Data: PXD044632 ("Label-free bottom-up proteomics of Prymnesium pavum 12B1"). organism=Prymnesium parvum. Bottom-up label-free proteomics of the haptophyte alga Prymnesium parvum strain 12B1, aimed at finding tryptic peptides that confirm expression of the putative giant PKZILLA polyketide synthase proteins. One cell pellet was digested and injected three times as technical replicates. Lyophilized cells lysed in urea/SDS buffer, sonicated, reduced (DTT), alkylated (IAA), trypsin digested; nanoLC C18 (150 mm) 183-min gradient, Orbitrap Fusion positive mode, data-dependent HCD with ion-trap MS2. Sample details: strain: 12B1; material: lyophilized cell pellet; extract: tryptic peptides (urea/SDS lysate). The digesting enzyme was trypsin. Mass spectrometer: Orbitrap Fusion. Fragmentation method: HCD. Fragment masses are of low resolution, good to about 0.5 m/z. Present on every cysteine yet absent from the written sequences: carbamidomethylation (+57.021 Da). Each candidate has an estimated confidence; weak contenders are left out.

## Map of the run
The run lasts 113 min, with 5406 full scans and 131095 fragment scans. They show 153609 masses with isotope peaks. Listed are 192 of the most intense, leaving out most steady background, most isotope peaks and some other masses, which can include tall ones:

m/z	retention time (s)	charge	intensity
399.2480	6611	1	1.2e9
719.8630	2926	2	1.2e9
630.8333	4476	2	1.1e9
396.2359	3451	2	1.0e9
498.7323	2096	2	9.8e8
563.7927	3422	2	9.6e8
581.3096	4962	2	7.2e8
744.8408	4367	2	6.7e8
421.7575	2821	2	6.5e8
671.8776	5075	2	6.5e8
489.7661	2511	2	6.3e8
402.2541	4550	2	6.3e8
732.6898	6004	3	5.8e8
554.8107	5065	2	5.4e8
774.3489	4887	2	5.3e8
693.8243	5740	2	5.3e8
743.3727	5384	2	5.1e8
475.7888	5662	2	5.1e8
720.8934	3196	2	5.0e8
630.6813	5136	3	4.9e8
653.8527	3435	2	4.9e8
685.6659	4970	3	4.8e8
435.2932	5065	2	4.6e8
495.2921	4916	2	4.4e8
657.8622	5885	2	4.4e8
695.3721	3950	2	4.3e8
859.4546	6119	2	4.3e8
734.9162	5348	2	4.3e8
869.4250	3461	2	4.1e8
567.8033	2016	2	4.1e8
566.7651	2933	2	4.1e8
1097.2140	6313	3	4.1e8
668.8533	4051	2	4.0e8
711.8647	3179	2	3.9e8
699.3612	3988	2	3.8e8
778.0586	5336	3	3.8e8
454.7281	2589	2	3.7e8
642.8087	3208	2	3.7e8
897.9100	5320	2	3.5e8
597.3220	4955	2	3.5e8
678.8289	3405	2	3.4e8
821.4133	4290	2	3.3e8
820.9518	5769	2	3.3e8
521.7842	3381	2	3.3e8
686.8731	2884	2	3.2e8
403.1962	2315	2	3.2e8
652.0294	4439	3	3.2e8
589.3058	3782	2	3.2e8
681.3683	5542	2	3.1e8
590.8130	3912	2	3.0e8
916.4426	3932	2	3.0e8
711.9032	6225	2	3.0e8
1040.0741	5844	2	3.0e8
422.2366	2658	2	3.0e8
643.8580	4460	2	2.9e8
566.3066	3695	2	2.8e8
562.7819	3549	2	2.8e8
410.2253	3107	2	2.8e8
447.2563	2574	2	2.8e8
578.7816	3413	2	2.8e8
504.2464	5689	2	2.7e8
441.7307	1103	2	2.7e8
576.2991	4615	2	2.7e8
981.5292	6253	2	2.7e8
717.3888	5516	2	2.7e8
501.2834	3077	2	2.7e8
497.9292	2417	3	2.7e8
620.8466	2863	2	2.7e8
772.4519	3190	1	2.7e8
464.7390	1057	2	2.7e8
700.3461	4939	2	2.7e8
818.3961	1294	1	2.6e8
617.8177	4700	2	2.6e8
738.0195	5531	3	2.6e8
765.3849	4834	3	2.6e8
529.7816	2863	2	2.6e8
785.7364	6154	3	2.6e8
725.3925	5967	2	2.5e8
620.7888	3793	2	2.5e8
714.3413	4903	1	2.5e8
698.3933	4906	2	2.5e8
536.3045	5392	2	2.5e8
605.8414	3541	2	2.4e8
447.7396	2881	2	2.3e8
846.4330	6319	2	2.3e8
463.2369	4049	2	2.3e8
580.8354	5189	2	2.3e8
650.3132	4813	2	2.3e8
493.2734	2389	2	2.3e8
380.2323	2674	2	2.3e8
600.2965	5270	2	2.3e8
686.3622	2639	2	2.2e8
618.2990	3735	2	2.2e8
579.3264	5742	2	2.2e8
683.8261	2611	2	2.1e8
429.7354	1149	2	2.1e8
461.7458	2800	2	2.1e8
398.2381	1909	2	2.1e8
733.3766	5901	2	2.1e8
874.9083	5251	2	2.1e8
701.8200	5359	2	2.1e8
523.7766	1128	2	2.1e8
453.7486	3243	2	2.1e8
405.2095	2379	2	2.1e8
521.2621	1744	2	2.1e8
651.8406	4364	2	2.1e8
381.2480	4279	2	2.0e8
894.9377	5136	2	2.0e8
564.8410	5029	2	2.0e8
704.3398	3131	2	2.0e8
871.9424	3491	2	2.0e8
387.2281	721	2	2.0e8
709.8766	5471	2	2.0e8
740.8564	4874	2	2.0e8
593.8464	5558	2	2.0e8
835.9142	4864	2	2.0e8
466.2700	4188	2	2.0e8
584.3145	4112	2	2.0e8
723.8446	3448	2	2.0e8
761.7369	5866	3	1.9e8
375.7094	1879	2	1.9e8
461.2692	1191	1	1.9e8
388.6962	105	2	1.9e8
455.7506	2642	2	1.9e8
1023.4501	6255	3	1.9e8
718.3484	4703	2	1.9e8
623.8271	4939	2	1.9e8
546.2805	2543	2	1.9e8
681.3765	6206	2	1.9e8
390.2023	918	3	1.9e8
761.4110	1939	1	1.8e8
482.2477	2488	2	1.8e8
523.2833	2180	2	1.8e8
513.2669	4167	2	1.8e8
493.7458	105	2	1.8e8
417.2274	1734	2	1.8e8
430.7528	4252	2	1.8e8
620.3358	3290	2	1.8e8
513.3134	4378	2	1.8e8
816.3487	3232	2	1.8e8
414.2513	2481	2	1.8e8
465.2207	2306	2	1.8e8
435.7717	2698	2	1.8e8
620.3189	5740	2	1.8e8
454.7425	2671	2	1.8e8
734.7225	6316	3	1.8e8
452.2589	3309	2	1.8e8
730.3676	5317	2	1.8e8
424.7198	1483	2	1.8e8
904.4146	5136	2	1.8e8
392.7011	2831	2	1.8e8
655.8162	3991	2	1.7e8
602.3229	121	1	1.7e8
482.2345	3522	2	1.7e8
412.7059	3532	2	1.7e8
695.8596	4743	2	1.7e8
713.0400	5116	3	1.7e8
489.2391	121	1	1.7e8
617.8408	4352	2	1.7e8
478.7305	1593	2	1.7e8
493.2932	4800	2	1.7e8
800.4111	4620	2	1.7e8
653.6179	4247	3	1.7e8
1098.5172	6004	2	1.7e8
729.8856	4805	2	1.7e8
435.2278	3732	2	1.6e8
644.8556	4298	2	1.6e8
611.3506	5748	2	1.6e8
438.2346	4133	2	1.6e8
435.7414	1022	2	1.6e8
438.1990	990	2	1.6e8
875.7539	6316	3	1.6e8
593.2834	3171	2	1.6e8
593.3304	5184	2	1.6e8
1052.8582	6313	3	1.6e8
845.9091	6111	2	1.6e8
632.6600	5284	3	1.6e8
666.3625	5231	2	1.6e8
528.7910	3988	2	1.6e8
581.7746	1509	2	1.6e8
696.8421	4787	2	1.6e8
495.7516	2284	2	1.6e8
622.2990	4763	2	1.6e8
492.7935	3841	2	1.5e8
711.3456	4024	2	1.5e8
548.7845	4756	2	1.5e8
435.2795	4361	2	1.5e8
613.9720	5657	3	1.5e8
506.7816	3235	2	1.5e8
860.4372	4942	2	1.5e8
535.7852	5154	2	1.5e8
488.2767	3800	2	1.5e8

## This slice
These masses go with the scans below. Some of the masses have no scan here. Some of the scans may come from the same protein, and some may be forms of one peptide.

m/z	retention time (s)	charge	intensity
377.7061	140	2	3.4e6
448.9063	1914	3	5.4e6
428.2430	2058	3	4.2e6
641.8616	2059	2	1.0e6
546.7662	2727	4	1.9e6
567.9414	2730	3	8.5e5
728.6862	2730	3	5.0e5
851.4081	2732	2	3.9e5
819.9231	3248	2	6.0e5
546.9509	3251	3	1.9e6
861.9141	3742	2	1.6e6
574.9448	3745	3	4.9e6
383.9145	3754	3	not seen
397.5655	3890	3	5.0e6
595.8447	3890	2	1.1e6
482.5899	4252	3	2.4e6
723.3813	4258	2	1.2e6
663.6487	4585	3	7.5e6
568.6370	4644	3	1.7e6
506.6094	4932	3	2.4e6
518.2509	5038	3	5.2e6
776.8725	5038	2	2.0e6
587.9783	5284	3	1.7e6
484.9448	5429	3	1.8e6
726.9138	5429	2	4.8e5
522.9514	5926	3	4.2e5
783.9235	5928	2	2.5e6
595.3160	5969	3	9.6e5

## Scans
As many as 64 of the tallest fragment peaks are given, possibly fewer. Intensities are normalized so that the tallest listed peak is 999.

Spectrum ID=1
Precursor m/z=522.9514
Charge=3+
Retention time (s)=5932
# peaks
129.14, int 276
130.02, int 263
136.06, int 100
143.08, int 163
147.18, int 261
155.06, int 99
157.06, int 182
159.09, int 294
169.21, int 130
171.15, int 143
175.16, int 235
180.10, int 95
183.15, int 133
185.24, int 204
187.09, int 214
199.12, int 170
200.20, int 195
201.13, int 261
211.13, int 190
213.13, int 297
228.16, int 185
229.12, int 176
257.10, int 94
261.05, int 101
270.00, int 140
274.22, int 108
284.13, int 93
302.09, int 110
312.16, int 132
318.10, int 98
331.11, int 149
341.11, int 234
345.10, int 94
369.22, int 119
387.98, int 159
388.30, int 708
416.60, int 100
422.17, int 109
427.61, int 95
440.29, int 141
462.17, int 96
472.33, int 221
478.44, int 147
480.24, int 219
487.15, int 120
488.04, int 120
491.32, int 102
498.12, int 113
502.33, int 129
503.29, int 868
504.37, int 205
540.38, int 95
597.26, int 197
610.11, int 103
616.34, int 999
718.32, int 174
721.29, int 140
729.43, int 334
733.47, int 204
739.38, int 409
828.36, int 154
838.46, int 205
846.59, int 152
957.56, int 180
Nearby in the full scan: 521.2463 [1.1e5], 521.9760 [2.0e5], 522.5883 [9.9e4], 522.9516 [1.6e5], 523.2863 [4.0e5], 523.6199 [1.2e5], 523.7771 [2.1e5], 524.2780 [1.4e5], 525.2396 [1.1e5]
Candidates, best first:
1. AAVGPDVEVILDGGVR, 99%
From: FMN hydroxy acid dehydrogenase domain-containing protein (AB1Y20_012453, A0AB34ILC0)
Labelled peaks: y1 = 175.16 | y2 = 274.22 | y3 = 331.11 | y4 = 388.30 | y5 = 503.29 | y6 = 616.34 | y7 = 729.43 | y9 = 957.56 | b2 = 143.08 | b8 = 739.38 | b9 = 838.46 | y5 M+1 = 504.37

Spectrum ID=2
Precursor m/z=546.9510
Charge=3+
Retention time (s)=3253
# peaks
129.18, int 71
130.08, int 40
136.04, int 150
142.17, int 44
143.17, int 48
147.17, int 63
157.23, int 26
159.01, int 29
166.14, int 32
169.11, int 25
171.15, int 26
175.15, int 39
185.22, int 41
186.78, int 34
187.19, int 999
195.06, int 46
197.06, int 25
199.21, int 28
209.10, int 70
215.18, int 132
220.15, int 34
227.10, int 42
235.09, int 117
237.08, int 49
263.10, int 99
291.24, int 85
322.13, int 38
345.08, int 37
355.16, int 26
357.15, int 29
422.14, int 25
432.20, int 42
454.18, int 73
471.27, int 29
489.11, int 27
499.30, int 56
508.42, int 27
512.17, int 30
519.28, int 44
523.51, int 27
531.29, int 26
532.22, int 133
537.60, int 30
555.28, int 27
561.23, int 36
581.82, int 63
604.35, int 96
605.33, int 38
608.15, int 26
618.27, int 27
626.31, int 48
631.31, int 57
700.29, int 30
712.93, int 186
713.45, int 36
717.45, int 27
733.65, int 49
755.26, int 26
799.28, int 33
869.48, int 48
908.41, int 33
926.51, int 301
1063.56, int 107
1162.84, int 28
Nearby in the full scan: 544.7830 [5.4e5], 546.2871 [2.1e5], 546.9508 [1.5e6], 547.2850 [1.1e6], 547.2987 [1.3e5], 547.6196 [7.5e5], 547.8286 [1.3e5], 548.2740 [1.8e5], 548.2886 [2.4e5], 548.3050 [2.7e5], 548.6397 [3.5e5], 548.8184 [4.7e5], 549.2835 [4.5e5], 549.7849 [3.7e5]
Candidates, best first:
1. TLYVVHGSGVATYGSK, 99%
From: HNH nuclease domain-containing protein (AB1Y20_022739, A0AB34JIR8)
Labelled peaks: y1 = 147.17 | y3 = 291.24 | y4 = 454.18 | y5 = 555.28 | y6 = 626.31 | y9 = 869.48 | y10 = 926.51 | y11 = 1063.56 | y11++ = 532.22 | y12++ = 581.82 | y13++ = 631.31 | y14++ = 712.93 | b2 = 215.18 | b6 = 713.45 | y1-H2O = 129.18 | a2 = 187.19 | Imm-Y = 136.04

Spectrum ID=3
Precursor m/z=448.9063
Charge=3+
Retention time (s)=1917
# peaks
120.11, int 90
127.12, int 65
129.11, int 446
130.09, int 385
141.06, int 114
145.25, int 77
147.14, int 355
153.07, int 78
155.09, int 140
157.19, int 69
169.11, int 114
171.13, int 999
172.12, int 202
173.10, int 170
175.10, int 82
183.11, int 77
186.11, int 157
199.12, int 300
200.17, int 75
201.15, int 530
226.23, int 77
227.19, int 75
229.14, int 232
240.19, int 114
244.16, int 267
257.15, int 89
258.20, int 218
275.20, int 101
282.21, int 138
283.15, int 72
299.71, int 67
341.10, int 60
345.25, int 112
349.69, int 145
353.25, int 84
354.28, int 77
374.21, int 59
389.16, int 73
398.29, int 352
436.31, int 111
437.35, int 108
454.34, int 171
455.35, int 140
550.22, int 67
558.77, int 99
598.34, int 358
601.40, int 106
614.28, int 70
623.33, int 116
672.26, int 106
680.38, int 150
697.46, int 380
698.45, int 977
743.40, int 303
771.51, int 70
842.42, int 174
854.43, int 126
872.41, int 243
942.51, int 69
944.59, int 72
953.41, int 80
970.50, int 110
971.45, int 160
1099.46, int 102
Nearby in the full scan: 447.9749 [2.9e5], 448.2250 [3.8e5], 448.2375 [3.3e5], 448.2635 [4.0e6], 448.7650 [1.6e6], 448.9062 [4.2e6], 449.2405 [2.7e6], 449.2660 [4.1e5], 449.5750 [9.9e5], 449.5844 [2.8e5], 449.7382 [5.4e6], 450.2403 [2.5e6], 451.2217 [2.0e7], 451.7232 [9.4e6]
Candidates, best first:
1. VEATGLREDVQK, 99%
From: Uncharacterized protein (AB1Y20_022036, A0AB34JER3)
Labelled peaks: y1 = 147.14 | y2 = 275.20 | y3 = 374.21 | y8 = 944.59 | y10++ = 558.77 | y11++ = 623.33 | b2 = 229.14 | b9 = 971.45 | y1-H2O = 129.11 | y2-H2O = 257.15 | y2-NH3 = 258.20 | y5-NH3 = 601.40 | y11-H2O++ = 614.28 | b3-H2O = 282.21 | b9-H2O = 953.41 | a2 = 201.15

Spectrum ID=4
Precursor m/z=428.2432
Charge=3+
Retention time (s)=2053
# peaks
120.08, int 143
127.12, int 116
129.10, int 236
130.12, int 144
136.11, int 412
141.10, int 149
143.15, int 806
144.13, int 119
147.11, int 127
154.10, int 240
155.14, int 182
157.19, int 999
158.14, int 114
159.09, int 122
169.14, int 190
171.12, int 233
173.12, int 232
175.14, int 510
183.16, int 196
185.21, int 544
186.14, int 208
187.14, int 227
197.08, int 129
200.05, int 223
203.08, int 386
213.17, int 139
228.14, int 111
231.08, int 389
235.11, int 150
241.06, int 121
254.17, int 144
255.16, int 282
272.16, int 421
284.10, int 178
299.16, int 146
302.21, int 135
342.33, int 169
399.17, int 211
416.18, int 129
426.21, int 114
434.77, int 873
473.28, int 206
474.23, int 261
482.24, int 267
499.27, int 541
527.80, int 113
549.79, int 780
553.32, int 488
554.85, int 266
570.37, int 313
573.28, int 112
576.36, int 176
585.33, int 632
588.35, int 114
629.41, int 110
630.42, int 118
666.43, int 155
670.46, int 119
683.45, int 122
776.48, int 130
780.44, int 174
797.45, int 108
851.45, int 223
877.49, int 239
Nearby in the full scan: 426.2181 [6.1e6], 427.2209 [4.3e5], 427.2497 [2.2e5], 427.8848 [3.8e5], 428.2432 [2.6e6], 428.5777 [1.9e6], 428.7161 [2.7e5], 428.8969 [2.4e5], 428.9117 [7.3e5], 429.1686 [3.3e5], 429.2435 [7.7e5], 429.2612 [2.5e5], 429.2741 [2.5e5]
Candidates, best first:
1. LATEANLAARPR, 99%
From: Uncharacterized protein (AB1Y20_021786, A0AB34JL80)
Labelled peaks: y1 = 175.14 | y2 = 272.16 | y5 = 570.37 | y6 = 683.45 | y6++ = 342.33 | y7 = 797.45 | y7++ = 399.17 | y8++ = 434.77 | y10++ = 549.79 | y11++ = 585.33 | b2 = 185.21 | b11++ = 554.85 | y2-H2O = 254.17 | y2-NH3 = 255.16 | y5-NH3 = 553.32 | y6-NH3 = 666.43 | a2 = 157.19 | y4 or y9++ = 499.27

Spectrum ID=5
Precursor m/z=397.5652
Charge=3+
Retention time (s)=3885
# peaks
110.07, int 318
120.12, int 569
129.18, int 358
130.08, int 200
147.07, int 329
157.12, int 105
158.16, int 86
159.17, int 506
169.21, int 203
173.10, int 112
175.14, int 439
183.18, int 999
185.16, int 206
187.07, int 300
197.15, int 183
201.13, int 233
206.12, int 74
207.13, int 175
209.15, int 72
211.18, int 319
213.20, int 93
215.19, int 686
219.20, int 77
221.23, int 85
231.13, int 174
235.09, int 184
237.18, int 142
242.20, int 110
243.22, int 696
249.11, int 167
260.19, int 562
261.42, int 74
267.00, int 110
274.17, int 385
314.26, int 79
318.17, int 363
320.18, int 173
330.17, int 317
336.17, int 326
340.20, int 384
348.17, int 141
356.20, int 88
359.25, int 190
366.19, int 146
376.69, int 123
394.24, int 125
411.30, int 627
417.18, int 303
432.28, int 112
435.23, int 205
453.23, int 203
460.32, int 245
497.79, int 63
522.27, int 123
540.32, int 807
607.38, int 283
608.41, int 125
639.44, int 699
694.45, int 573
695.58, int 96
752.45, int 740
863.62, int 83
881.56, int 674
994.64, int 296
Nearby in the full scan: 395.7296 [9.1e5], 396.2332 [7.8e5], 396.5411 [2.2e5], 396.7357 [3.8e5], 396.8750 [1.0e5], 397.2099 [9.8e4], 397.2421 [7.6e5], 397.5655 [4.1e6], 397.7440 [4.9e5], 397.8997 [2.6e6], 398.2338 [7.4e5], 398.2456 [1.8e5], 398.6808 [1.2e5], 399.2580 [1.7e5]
Candidates, best first:
1. VPLELVEHVR, 99%
From: pyridoxal 5'-phosphate synthase (glutamine hydrolyzing) (AB1Y20_006409, A0AB34J3V0)
Labelled peaks: y1 = 175.14 | y2 = 274.17 | y3 = 411.30 | y3++ = 206.12 | y4 = 540.32 | y5 = 639.44 | y5++ = 320.18 | y6 = 752.45 | y6++ = 376.69 | y7 = 881.56 | y8 = 994.64 | y8++ = 497.79 | b2 = 197.15 | y1-H2O = 157.12 | y3-NH3 = 394.24 | y4-H2O = 522.27 | y7-H2O++ = 432.28 | a2 = 169.21 | Imm-H = 110.07

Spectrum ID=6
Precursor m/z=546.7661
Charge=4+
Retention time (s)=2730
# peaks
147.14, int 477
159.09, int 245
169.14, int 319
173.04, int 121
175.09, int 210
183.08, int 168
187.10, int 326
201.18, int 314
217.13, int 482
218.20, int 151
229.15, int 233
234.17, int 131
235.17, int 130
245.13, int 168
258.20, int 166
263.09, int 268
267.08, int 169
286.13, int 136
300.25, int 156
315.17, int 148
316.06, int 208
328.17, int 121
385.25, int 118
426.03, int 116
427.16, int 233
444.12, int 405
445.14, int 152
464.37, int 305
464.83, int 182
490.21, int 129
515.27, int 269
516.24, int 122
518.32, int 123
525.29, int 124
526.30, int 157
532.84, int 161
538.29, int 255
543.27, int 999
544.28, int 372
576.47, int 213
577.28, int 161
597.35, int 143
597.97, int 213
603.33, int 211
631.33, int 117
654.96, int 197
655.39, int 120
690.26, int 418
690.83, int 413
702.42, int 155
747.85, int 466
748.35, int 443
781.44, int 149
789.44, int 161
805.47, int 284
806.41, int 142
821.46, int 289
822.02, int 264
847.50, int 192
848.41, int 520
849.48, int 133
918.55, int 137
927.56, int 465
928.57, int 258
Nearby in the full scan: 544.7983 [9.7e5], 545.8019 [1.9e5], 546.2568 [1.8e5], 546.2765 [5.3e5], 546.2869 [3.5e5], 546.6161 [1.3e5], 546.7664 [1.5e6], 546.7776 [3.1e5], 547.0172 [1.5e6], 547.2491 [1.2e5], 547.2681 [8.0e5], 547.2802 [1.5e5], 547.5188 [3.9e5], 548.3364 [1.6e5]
Candidates, best first:
1. KGEEVFDADEHPRPTSLEK, 99%
From: Uncharacterized protein (AB1Y20_002845, A0AB34JAB4)
Labelled peaks: y1 = 147.14 | y8 = 927.56 | y8++ = 464.37 | y9++ = 532.84 | y10++ = 597.35 | y11++ = 654.96 | y12++ = 690.83 | y13++ = 747.85 | y14++ = 821.46 | b3 = 315.17 | b4 = 444.12 | b5 = 543.27 | b7 = 805.47 | y2-H2O = 258.20 | b2-NH3 = 169.14 | b4-NH3 = 427.16 | b5-H2O = 525.29 | b5-NH3 = 526.30 | b4 M+1 = 445.14 | b5 M+1 = 544.28 | b7 M+1 = 806.41 | y8 M+1 = 928.57

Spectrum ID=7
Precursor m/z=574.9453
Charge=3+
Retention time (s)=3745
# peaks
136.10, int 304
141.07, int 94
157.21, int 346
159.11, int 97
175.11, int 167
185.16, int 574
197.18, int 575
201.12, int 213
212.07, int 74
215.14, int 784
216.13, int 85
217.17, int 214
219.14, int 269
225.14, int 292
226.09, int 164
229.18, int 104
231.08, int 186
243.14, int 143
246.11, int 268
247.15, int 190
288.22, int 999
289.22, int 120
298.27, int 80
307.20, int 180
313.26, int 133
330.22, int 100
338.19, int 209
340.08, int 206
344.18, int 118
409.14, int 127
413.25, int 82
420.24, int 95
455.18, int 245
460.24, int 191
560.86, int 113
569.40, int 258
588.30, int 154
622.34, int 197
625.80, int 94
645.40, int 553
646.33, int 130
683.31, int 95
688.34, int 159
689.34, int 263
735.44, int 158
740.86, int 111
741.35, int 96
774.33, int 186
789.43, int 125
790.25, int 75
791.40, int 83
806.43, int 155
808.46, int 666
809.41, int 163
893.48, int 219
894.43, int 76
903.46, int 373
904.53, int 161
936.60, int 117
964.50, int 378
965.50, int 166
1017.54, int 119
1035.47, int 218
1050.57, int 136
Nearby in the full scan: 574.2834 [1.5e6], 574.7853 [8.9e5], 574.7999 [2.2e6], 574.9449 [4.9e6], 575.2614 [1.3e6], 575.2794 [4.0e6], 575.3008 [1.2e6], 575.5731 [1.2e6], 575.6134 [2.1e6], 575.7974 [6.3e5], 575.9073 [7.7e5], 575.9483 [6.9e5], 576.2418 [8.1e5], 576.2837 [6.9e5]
Candidates, best first:
1. ELDDLSNKYGQGDLR, 99%
From: Assimilatory sulfite reductase (ferredoxin) (AB1Y20_008650, A0AB34IV53)
Labelled peaks: y1 = 175.11 | y2 = 288.22 | y4 = 460.24 | y5 = 588.30 | y6 = 645.40 | y7 = 808.46 | y8 = 936.60 | y9 = 1050.57 | y11++ = 625.80 | y12++ = 683.31 | y13++ = 740.86 | b2 = 243.14 | y1-H2O = 157.21 | b2-H2O = 225.14 | b4-H2O = 455.18 | a2 = 215.14 | a3 = 330.22 | Imm-Y = 136.10 | y6 M+1 = 646.33 | y7 M+1 = 809.41

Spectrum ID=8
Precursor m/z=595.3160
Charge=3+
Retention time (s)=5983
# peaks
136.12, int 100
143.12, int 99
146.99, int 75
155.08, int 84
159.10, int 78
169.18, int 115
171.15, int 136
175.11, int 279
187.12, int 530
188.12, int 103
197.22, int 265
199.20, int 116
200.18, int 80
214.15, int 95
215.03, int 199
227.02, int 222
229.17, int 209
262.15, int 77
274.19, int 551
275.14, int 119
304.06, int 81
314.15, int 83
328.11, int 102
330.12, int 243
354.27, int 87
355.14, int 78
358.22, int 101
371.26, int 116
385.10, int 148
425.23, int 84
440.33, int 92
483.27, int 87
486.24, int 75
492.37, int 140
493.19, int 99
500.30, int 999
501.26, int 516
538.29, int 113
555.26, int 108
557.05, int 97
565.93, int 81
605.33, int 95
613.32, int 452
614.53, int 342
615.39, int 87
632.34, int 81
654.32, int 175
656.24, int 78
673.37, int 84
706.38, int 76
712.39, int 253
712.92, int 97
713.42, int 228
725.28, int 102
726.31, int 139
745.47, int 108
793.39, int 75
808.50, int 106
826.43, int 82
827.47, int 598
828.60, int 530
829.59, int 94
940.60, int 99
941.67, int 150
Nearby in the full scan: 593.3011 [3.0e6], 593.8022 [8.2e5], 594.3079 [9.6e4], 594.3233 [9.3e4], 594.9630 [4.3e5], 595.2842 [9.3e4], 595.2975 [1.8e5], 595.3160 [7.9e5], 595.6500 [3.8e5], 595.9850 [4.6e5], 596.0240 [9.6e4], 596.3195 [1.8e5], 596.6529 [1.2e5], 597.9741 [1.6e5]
Candidates, best first:
1. QLEDSVATIDVLPEVR, 99%
From: FMN hydroxy acid dehydrogenase domain-containing protein (AB1Y20_012453, A0AB34ILC0)
Labelled peaks: y1 = 175.11 | y2 = 274.19 | y4 = 500.30 | y5 = 613.32 | y6 = 712.39 | y7 = 827.47 | y8 = 940.60 | y10++ = 557.05 | b3 = 371.26 | b4 = 486.24 | y4-NH3 = 483.27 | b5-H2O = 555.26 | b6-H2O = 654.32 | b7-NH3 = 726.31 | b8-H2O = 826.43 | a2 = 214.15

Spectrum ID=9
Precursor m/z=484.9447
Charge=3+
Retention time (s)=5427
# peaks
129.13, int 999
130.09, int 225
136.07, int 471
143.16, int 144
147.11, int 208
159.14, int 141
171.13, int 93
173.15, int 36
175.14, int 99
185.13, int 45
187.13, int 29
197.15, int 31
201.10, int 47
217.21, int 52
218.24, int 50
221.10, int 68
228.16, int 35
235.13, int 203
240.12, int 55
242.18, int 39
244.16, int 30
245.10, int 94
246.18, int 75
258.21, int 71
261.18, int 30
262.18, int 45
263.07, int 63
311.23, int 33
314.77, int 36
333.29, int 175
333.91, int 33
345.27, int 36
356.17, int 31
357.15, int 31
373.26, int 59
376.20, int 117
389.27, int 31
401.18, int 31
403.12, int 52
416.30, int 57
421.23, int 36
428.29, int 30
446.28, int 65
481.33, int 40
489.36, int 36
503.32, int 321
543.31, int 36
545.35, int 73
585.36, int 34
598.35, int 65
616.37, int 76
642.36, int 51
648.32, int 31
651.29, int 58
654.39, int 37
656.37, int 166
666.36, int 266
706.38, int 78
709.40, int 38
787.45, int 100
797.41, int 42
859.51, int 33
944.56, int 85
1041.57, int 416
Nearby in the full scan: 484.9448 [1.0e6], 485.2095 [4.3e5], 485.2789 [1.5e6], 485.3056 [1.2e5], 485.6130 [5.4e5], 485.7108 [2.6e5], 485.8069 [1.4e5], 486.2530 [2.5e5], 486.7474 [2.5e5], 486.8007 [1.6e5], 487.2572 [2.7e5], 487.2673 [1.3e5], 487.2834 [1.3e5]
Candidates, best first:
1. LGIKPFMYGLSVK, 99%
From: 60S acidic ribosomal protein P0 (AB1Y20_015062, A0AB34JZA0)
Labelled peaks: y1 = 147.11 | y3 = 333.29 | y4 = 446.28 | y5 = 503.32 | y6 = 666.36 | y6++ = 333.91 | y7 = 797.41 | y8 = 944.56 | y9 = 1041.57 | y10++ = 585.36 | b2 = 171.13 | b6 = 656.37 | b7 = 787.45 | y1-H2O = 129.13 | y2-H2O = 228.16 | a2 = 143.16 | Imm-Y = 136.07

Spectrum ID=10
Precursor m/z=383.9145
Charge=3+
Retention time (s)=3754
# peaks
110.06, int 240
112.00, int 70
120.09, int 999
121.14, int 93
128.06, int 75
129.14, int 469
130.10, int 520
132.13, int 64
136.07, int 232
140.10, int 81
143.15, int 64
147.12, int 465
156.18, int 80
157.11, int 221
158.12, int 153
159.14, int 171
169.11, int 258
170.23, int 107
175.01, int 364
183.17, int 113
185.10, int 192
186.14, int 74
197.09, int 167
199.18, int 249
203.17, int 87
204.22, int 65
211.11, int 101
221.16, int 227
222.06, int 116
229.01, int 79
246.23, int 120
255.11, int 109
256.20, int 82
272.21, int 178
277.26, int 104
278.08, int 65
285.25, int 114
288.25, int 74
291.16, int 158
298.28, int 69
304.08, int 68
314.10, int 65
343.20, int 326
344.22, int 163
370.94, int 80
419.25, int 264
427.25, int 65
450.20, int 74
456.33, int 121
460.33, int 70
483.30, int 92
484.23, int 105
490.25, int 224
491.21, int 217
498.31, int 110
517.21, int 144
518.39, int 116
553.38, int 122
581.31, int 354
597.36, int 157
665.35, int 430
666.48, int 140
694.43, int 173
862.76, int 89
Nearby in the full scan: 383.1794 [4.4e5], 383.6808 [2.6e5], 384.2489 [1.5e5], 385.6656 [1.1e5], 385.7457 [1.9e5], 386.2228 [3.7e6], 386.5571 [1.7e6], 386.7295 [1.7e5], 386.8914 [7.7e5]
Candidates, best first:
1. LIDRVPIPVK, 99%
From: RNA helicase (AB1Y20_000349, A0AB34K638)
Labelled peaks: y1 = 147.12 | y2 = 246.23 | y3 = 343.20 | y4 = 456.33 | y5 = 553.38 | y5++ = 277.26 | b4 = 498.31 | b5 = 597.36 | b6 = 694.43 | y1-H2O = 129.14 | y1-NH3 = 130.10 | a2 = 199.18 | a3 = 314.10

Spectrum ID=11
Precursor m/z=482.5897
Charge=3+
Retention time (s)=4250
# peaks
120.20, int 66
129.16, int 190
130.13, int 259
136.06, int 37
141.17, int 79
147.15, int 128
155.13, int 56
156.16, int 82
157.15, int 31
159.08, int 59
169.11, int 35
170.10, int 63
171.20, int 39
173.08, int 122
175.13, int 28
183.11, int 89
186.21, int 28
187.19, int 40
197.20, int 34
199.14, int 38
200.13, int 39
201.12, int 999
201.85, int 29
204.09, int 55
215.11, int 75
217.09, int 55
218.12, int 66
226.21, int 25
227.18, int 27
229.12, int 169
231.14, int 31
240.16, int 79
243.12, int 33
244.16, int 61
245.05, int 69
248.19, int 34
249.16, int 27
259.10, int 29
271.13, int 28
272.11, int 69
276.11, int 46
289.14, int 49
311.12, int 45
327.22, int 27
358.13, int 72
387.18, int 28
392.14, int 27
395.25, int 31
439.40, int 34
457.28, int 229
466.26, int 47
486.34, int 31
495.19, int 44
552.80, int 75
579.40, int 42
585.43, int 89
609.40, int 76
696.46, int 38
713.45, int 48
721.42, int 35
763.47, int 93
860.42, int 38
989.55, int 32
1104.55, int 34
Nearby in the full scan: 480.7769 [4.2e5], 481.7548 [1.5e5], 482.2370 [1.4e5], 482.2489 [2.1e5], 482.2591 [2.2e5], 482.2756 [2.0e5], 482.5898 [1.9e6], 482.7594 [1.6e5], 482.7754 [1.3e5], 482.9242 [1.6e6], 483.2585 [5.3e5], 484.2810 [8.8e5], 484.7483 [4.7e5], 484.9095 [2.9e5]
Candidates, best first:
1. DIIDEFQKPAAAK, 99%
From: 60S acidic ribosomal protein P0 (AB1Y20_015062, A0AB34JZA0)
Labelled peaks: y1 = 147.15 | y2 = 218.12 | y3 = 289.14 | y6 = 585.43 | y7 = 713.45 | y8 = 860.42 | y10 = 1104.55 | y10++ = 552.80 | y11++ = 609.40 | b2 = 229.12 | b10++ = 579.40 | y1-H2O = 129.16 | y1-NH3 = 130.13 | y2-H2O = 200.13 | y7-NH3 = 696.46 | a2 = 201.12 | y5 or b4 = 457.28 | Imm-F = 120.20

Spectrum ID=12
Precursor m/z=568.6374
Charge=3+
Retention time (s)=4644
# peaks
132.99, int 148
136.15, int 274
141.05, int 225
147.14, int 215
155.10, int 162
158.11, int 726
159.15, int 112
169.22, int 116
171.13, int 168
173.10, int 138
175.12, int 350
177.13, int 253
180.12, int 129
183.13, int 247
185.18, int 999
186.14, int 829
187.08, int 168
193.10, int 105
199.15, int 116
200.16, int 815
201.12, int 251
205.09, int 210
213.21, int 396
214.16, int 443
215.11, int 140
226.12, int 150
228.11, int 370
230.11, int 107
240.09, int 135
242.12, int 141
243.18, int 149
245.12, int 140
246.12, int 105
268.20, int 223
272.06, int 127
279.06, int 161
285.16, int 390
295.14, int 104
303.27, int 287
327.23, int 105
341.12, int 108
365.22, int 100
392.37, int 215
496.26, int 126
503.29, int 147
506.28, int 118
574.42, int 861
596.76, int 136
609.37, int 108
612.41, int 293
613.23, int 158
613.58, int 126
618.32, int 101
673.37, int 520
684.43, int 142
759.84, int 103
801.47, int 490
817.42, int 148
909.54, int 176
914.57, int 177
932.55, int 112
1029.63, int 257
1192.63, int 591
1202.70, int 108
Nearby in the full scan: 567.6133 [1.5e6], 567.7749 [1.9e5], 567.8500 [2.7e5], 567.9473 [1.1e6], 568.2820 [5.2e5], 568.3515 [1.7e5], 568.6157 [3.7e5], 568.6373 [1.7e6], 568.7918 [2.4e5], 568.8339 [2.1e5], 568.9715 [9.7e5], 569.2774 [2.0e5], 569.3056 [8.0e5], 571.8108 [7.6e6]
Candidates, best first:
1. NAVNIYDLQVAAEKR, 99%
From: FMN hydroxy acid dehydrogenase domain-containing protein (AB1Y20_012453, A0AB34ILC0)
Labelled peaks: y1 = 175.12 | y2 = 303.27 | y4 = 503.29 | y5 = 574.42 | y6 = 673.37 | y7 = 801.47 | y8 = 914.57 | y9 = 1029.63 | y10 = 1192.63 | y10++ = 596.76 | y13++ = 759.84 | b3 = 285.16 | b4++ = 200.16 | a2 = 158.11 | b3-NH3 or y7+++ = 268.20 | Imm-Y = 136.15

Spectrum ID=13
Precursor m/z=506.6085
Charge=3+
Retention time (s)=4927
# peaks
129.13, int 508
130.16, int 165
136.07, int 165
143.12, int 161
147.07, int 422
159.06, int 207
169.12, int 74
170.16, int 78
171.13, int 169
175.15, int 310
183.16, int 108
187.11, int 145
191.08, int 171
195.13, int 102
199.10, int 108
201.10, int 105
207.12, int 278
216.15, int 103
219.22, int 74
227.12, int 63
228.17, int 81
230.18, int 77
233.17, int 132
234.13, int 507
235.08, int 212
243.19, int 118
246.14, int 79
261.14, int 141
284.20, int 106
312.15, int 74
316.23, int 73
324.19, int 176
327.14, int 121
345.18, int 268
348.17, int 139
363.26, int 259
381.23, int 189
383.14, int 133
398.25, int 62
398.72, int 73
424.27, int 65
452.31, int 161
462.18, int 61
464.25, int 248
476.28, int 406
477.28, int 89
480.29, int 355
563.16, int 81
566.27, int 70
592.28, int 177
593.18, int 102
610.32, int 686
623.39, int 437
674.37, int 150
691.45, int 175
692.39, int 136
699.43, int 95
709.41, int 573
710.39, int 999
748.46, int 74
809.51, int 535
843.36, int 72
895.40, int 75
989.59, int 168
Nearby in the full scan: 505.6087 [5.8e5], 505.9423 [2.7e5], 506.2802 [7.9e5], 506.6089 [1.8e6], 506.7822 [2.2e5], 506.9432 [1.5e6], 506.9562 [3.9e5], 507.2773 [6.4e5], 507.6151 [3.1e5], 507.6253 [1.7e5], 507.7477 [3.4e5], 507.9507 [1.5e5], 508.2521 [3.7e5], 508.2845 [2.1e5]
Candidates, best first:
1. KTPPEGVVSFLESK, 99%
From: Uncharacterized protein (AB1Y20_002362, A0AB34JAW7)
Labelled peaks: y1 = 147.07 | y2 = 234.13 | y3 = 363.26 | y4 = 476.28 | y5 = 623.39 | y5++ = 312.15 | y6 = 710.39 | y7 = 809.51 | b2 = 230.18 | b3 = 327.14 | b4 = 424.27 | b6 = 610.32 | b7 = 709.41 | b9 = 895.40 | y1-H2O = 129.13 | y2-H2O = 216.15 | y3-H2O = 345.18 | b6-H2O = 592.28 | y4 M+1 = 477.28

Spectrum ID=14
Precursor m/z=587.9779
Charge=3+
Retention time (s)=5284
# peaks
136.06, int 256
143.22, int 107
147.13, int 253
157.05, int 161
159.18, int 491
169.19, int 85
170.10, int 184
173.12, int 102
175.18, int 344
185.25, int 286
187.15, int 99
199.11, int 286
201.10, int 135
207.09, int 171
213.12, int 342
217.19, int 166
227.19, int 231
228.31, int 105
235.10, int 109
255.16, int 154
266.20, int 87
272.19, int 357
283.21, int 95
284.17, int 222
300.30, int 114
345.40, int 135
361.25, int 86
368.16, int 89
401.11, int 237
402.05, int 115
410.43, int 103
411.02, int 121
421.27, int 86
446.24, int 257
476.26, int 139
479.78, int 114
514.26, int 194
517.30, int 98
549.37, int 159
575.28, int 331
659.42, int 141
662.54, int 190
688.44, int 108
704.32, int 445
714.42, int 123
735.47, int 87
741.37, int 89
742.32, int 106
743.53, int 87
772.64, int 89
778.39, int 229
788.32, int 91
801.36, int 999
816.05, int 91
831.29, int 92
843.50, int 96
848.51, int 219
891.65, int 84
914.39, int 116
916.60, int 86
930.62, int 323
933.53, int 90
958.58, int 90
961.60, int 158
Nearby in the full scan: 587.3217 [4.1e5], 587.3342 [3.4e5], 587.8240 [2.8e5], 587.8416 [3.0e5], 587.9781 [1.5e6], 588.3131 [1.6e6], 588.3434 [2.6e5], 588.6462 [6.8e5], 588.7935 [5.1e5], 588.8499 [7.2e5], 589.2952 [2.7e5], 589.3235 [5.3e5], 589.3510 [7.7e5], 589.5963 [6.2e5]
Candidates, best first:
1. WLLQHGLLPEEEAAR, 99%
From: Uncharacterized protein (AB1Y20_001322, A0AB34KB31)
Labelled peaks: y1 = 175.18 | y4 = 446.24 | y5 = 575.28 | y6 = 704.32 | y7 = 801.36 | y7++ = 401.11 | y8 = 914.39 | y9++ = 514.26 | b6 = 735.47 | b6++ = 368.16 | b7 = 848.51 | b8 = 961.60 | a2 = 272.19 | Imm-W = 159.18

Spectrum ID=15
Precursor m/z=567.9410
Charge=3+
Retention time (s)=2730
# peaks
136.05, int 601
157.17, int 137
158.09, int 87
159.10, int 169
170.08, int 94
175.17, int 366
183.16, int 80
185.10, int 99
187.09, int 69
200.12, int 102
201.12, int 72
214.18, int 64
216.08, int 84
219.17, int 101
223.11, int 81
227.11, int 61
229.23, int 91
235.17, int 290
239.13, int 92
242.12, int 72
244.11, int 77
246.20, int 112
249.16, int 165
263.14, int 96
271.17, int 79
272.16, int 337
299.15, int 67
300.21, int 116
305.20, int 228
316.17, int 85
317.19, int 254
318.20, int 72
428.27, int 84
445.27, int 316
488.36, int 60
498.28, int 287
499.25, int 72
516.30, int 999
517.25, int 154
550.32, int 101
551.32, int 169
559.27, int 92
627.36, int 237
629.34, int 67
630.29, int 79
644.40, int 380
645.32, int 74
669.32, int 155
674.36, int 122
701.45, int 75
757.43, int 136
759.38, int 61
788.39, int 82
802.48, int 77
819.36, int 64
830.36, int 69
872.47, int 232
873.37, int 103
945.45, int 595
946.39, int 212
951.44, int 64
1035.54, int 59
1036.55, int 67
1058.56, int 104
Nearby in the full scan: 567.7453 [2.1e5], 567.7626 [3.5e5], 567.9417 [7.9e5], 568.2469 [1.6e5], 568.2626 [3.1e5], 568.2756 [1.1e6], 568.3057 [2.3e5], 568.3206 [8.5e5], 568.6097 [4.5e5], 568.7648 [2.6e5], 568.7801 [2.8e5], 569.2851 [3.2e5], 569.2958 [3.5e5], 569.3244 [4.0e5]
Candidates, best first:
1. YLTHEDADLQAQAAR, 99%
From: Vacuolar protein 8 (AB1Y20_008379, A0AB34ISZ0)
Labelled peaks: y1 = 175.17 | y2 = 246.20 | y3 = 317.19 | y3++ = 159.10 | y4 = 445.27 | y5 = 516.30 | y6 = 644.40 | y7 = 757.43 | y8 = 872.47 | b6 = 759.38 | b7 = 830.36 | b8 = 945.45 | b11++ = 629.34 | y1-H2O = 157.17 | y2-NH3 = 229.23 | y3-H2O = 299.15 | y3-NH3 = 300.21 | a2 = 249.16 | y5-H2O or b4-NH3 = 498.28 | y6-NH3 or b5-NH3 = 627.36 | y10 or b9 = 1058.56 | Imm-Y = 136.05 | y5 M+1 = 517.25 | y6 M+1 = 645.32 | y8 M+1 = 873.37 | b8 M+1 = 946.39

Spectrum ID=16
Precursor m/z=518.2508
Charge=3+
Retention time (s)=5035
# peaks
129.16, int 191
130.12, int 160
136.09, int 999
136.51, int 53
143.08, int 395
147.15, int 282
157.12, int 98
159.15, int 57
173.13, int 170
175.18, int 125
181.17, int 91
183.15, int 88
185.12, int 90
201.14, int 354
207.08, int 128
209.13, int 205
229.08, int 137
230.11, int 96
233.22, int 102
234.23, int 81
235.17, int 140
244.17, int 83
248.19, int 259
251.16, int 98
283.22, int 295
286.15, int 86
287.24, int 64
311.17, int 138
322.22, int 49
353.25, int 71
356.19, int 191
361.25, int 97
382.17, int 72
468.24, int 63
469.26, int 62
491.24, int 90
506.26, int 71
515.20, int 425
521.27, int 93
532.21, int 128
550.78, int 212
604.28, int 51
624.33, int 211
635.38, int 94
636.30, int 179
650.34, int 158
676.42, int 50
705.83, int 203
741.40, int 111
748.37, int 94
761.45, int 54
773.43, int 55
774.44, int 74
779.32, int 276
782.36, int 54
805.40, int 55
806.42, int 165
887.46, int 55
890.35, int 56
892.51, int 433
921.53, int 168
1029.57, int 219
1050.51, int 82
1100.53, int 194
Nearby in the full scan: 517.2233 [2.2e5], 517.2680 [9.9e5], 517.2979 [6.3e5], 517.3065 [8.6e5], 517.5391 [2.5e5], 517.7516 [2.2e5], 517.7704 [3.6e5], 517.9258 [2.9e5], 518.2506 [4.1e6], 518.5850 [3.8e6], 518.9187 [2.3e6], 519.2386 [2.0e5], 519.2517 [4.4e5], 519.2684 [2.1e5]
Candidates, best first:
1. AAYFAHLEECLTK, 99%
From: 60S acidic ribosomal protein P0 (AB1Y20_015062, A0AB34JZA0)
Labelled peaks: y1 = 147.15 | y2 = 248.19 | y3 = 361.25 | y3++ = 181.17 | y4 = 521.27 | y5 = 650.34 | y6 = 779.32 | y7 = 892.51 | y8 = 1029.57 | y8++ = 515.20 | y9 = 1100.53 | y9++ = 550.78 | y10++ = 624.33 | y11++ = 705.83 | y12++ = 741.40 | b2 = 143.08 | b7 = 774.44 | y1-H2O = 129.16 | y6-H2O = 761.45 | b6-H2O++ = 322.22 | Imm-Y = 136.09

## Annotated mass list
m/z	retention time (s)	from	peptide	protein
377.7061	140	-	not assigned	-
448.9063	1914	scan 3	VEATGLREDVQK	Uncharacterized protein (A0AB34JER3)
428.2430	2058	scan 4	LATEANLAARPR	Uncharacterized protein (A0AB34JL80)
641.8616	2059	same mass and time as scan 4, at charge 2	LATEANLAARPR	Uncharacterized protein (A0AB34JL80)
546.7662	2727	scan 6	KGEEVFDADEHPRPTSLEK	Uncharacterized protein (A0AB34JAB4)
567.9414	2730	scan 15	YLTHEDADLQAQAAR	Vacuolar protein 8 (A0AB34ISZ0)
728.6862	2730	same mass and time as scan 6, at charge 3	KGEEVFDADEHPRPTSLEK	Uncharacterized protein (A0AB34JAB4)
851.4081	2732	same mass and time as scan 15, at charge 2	YLTHEDADLQAQAAR	Vacuolar protein 8 (A0AB34ISZ0)
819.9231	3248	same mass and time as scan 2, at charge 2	TLYVVHGSGVATYGSK	HNH nuclease domain-containing protein (A0AB34JIR8)
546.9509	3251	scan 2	TLYVVHGSGVATYGSK	HNH nuclease domain-containing protein (A0AB34JIR8)
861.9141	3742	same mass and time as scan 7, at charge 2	ELDDLSNKYGQGDLR	Assimilatory sulfite reductase (ferredoxin) (A0AB34IV53)
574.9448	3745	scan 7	ELDDLSNKYGQGDLR	Assimilatory sulfite reductase (ferredoxin) (A0AB34IV53)
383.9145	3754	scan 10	LIDRVPIPVK	RNA helicase (A0AB34K638)
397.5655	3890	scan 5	VPLELVEHVR	pyridoxal 5'-phosphate synthase (glutamine hydrolyzing) (A0AB34J3V0)
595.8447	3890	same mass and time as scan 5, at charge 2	VPLELVEHVR	pyridoxal 5'-phosphate synthase (glutamine hydrolyzing) (A0AB34J3V0)
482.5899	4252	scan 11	DIIDEFQKPAAAK	60S acidic ribosomal protein P0 (A0AB34JZA0)
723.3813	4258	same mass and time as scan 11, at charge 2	DIIDEFQKPAAAK	60S acidic ribosomal protein P0 (A0AB34JZA0)
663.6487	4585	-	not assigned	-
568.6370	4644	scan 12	NAVNIYDLQVAAEKR	FMN hydroxy acid dehydrogenase domain-containing protein (A0AB34ILC0)
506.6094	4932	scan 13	KTPPEGVVSFLESK	Uncharacterized protein (A0AB34JAW7)
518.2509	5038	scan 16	AAYFAHLEECLTK	60S acidic ribosomal protein P0 (A0AB34JZA0)
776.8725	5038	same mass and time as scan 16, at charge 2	AAYFAHLEECLTK	60S acidic ribosomal protein P0 (A0AB34JZA0)
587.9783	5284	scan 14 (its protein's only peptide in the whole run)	WLLQHGLLPEEEAAR	Uncharacterized protein (A0AB34KB31) (rests on one peptide)
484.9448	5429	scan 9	LGIKPFMYGLSVK	60S acidic ribosomal protein P0 (A0AB34JZA0)
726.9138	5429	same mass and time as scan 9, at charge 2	LGIKPFMYGLSVK	60S acidic ribosomal protein P0 (A0AB34JZA0)
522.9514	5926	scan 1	AAVGPDVEVILDGGVR	FMN hydroxy acid dehydrogenase domain-containing protein (A0AB34ILC0)
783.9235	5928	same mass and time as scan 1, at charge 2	AAVGPDVEVILDGGVR	FMN hydroxy acid dehydrogenase domain-containing protein (A0AB34ILC0)
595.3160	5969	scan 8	QLEDSVATIDVLPEVR	FMN hydroxy acid dehydrogenase domain-containing protein (A0AB34ILC0)

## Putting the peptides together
- Scans 1, 8 and 12: 3 peptides of FMN hydroxy acid dehydrogenase domain-containing protein (AB1Y20_012453, A0AB34ILC0). These scans cover residues 131-145 and 410-441 of its 538 residues.
- Scans 9, 11 and 16: 3 peptides of 60S acidic ribosomal protein P0 (AB1Y20_015062, A0AB34JZA0). These scans cover residues 8-20, 99-111 and 177-189 of its 316 residues.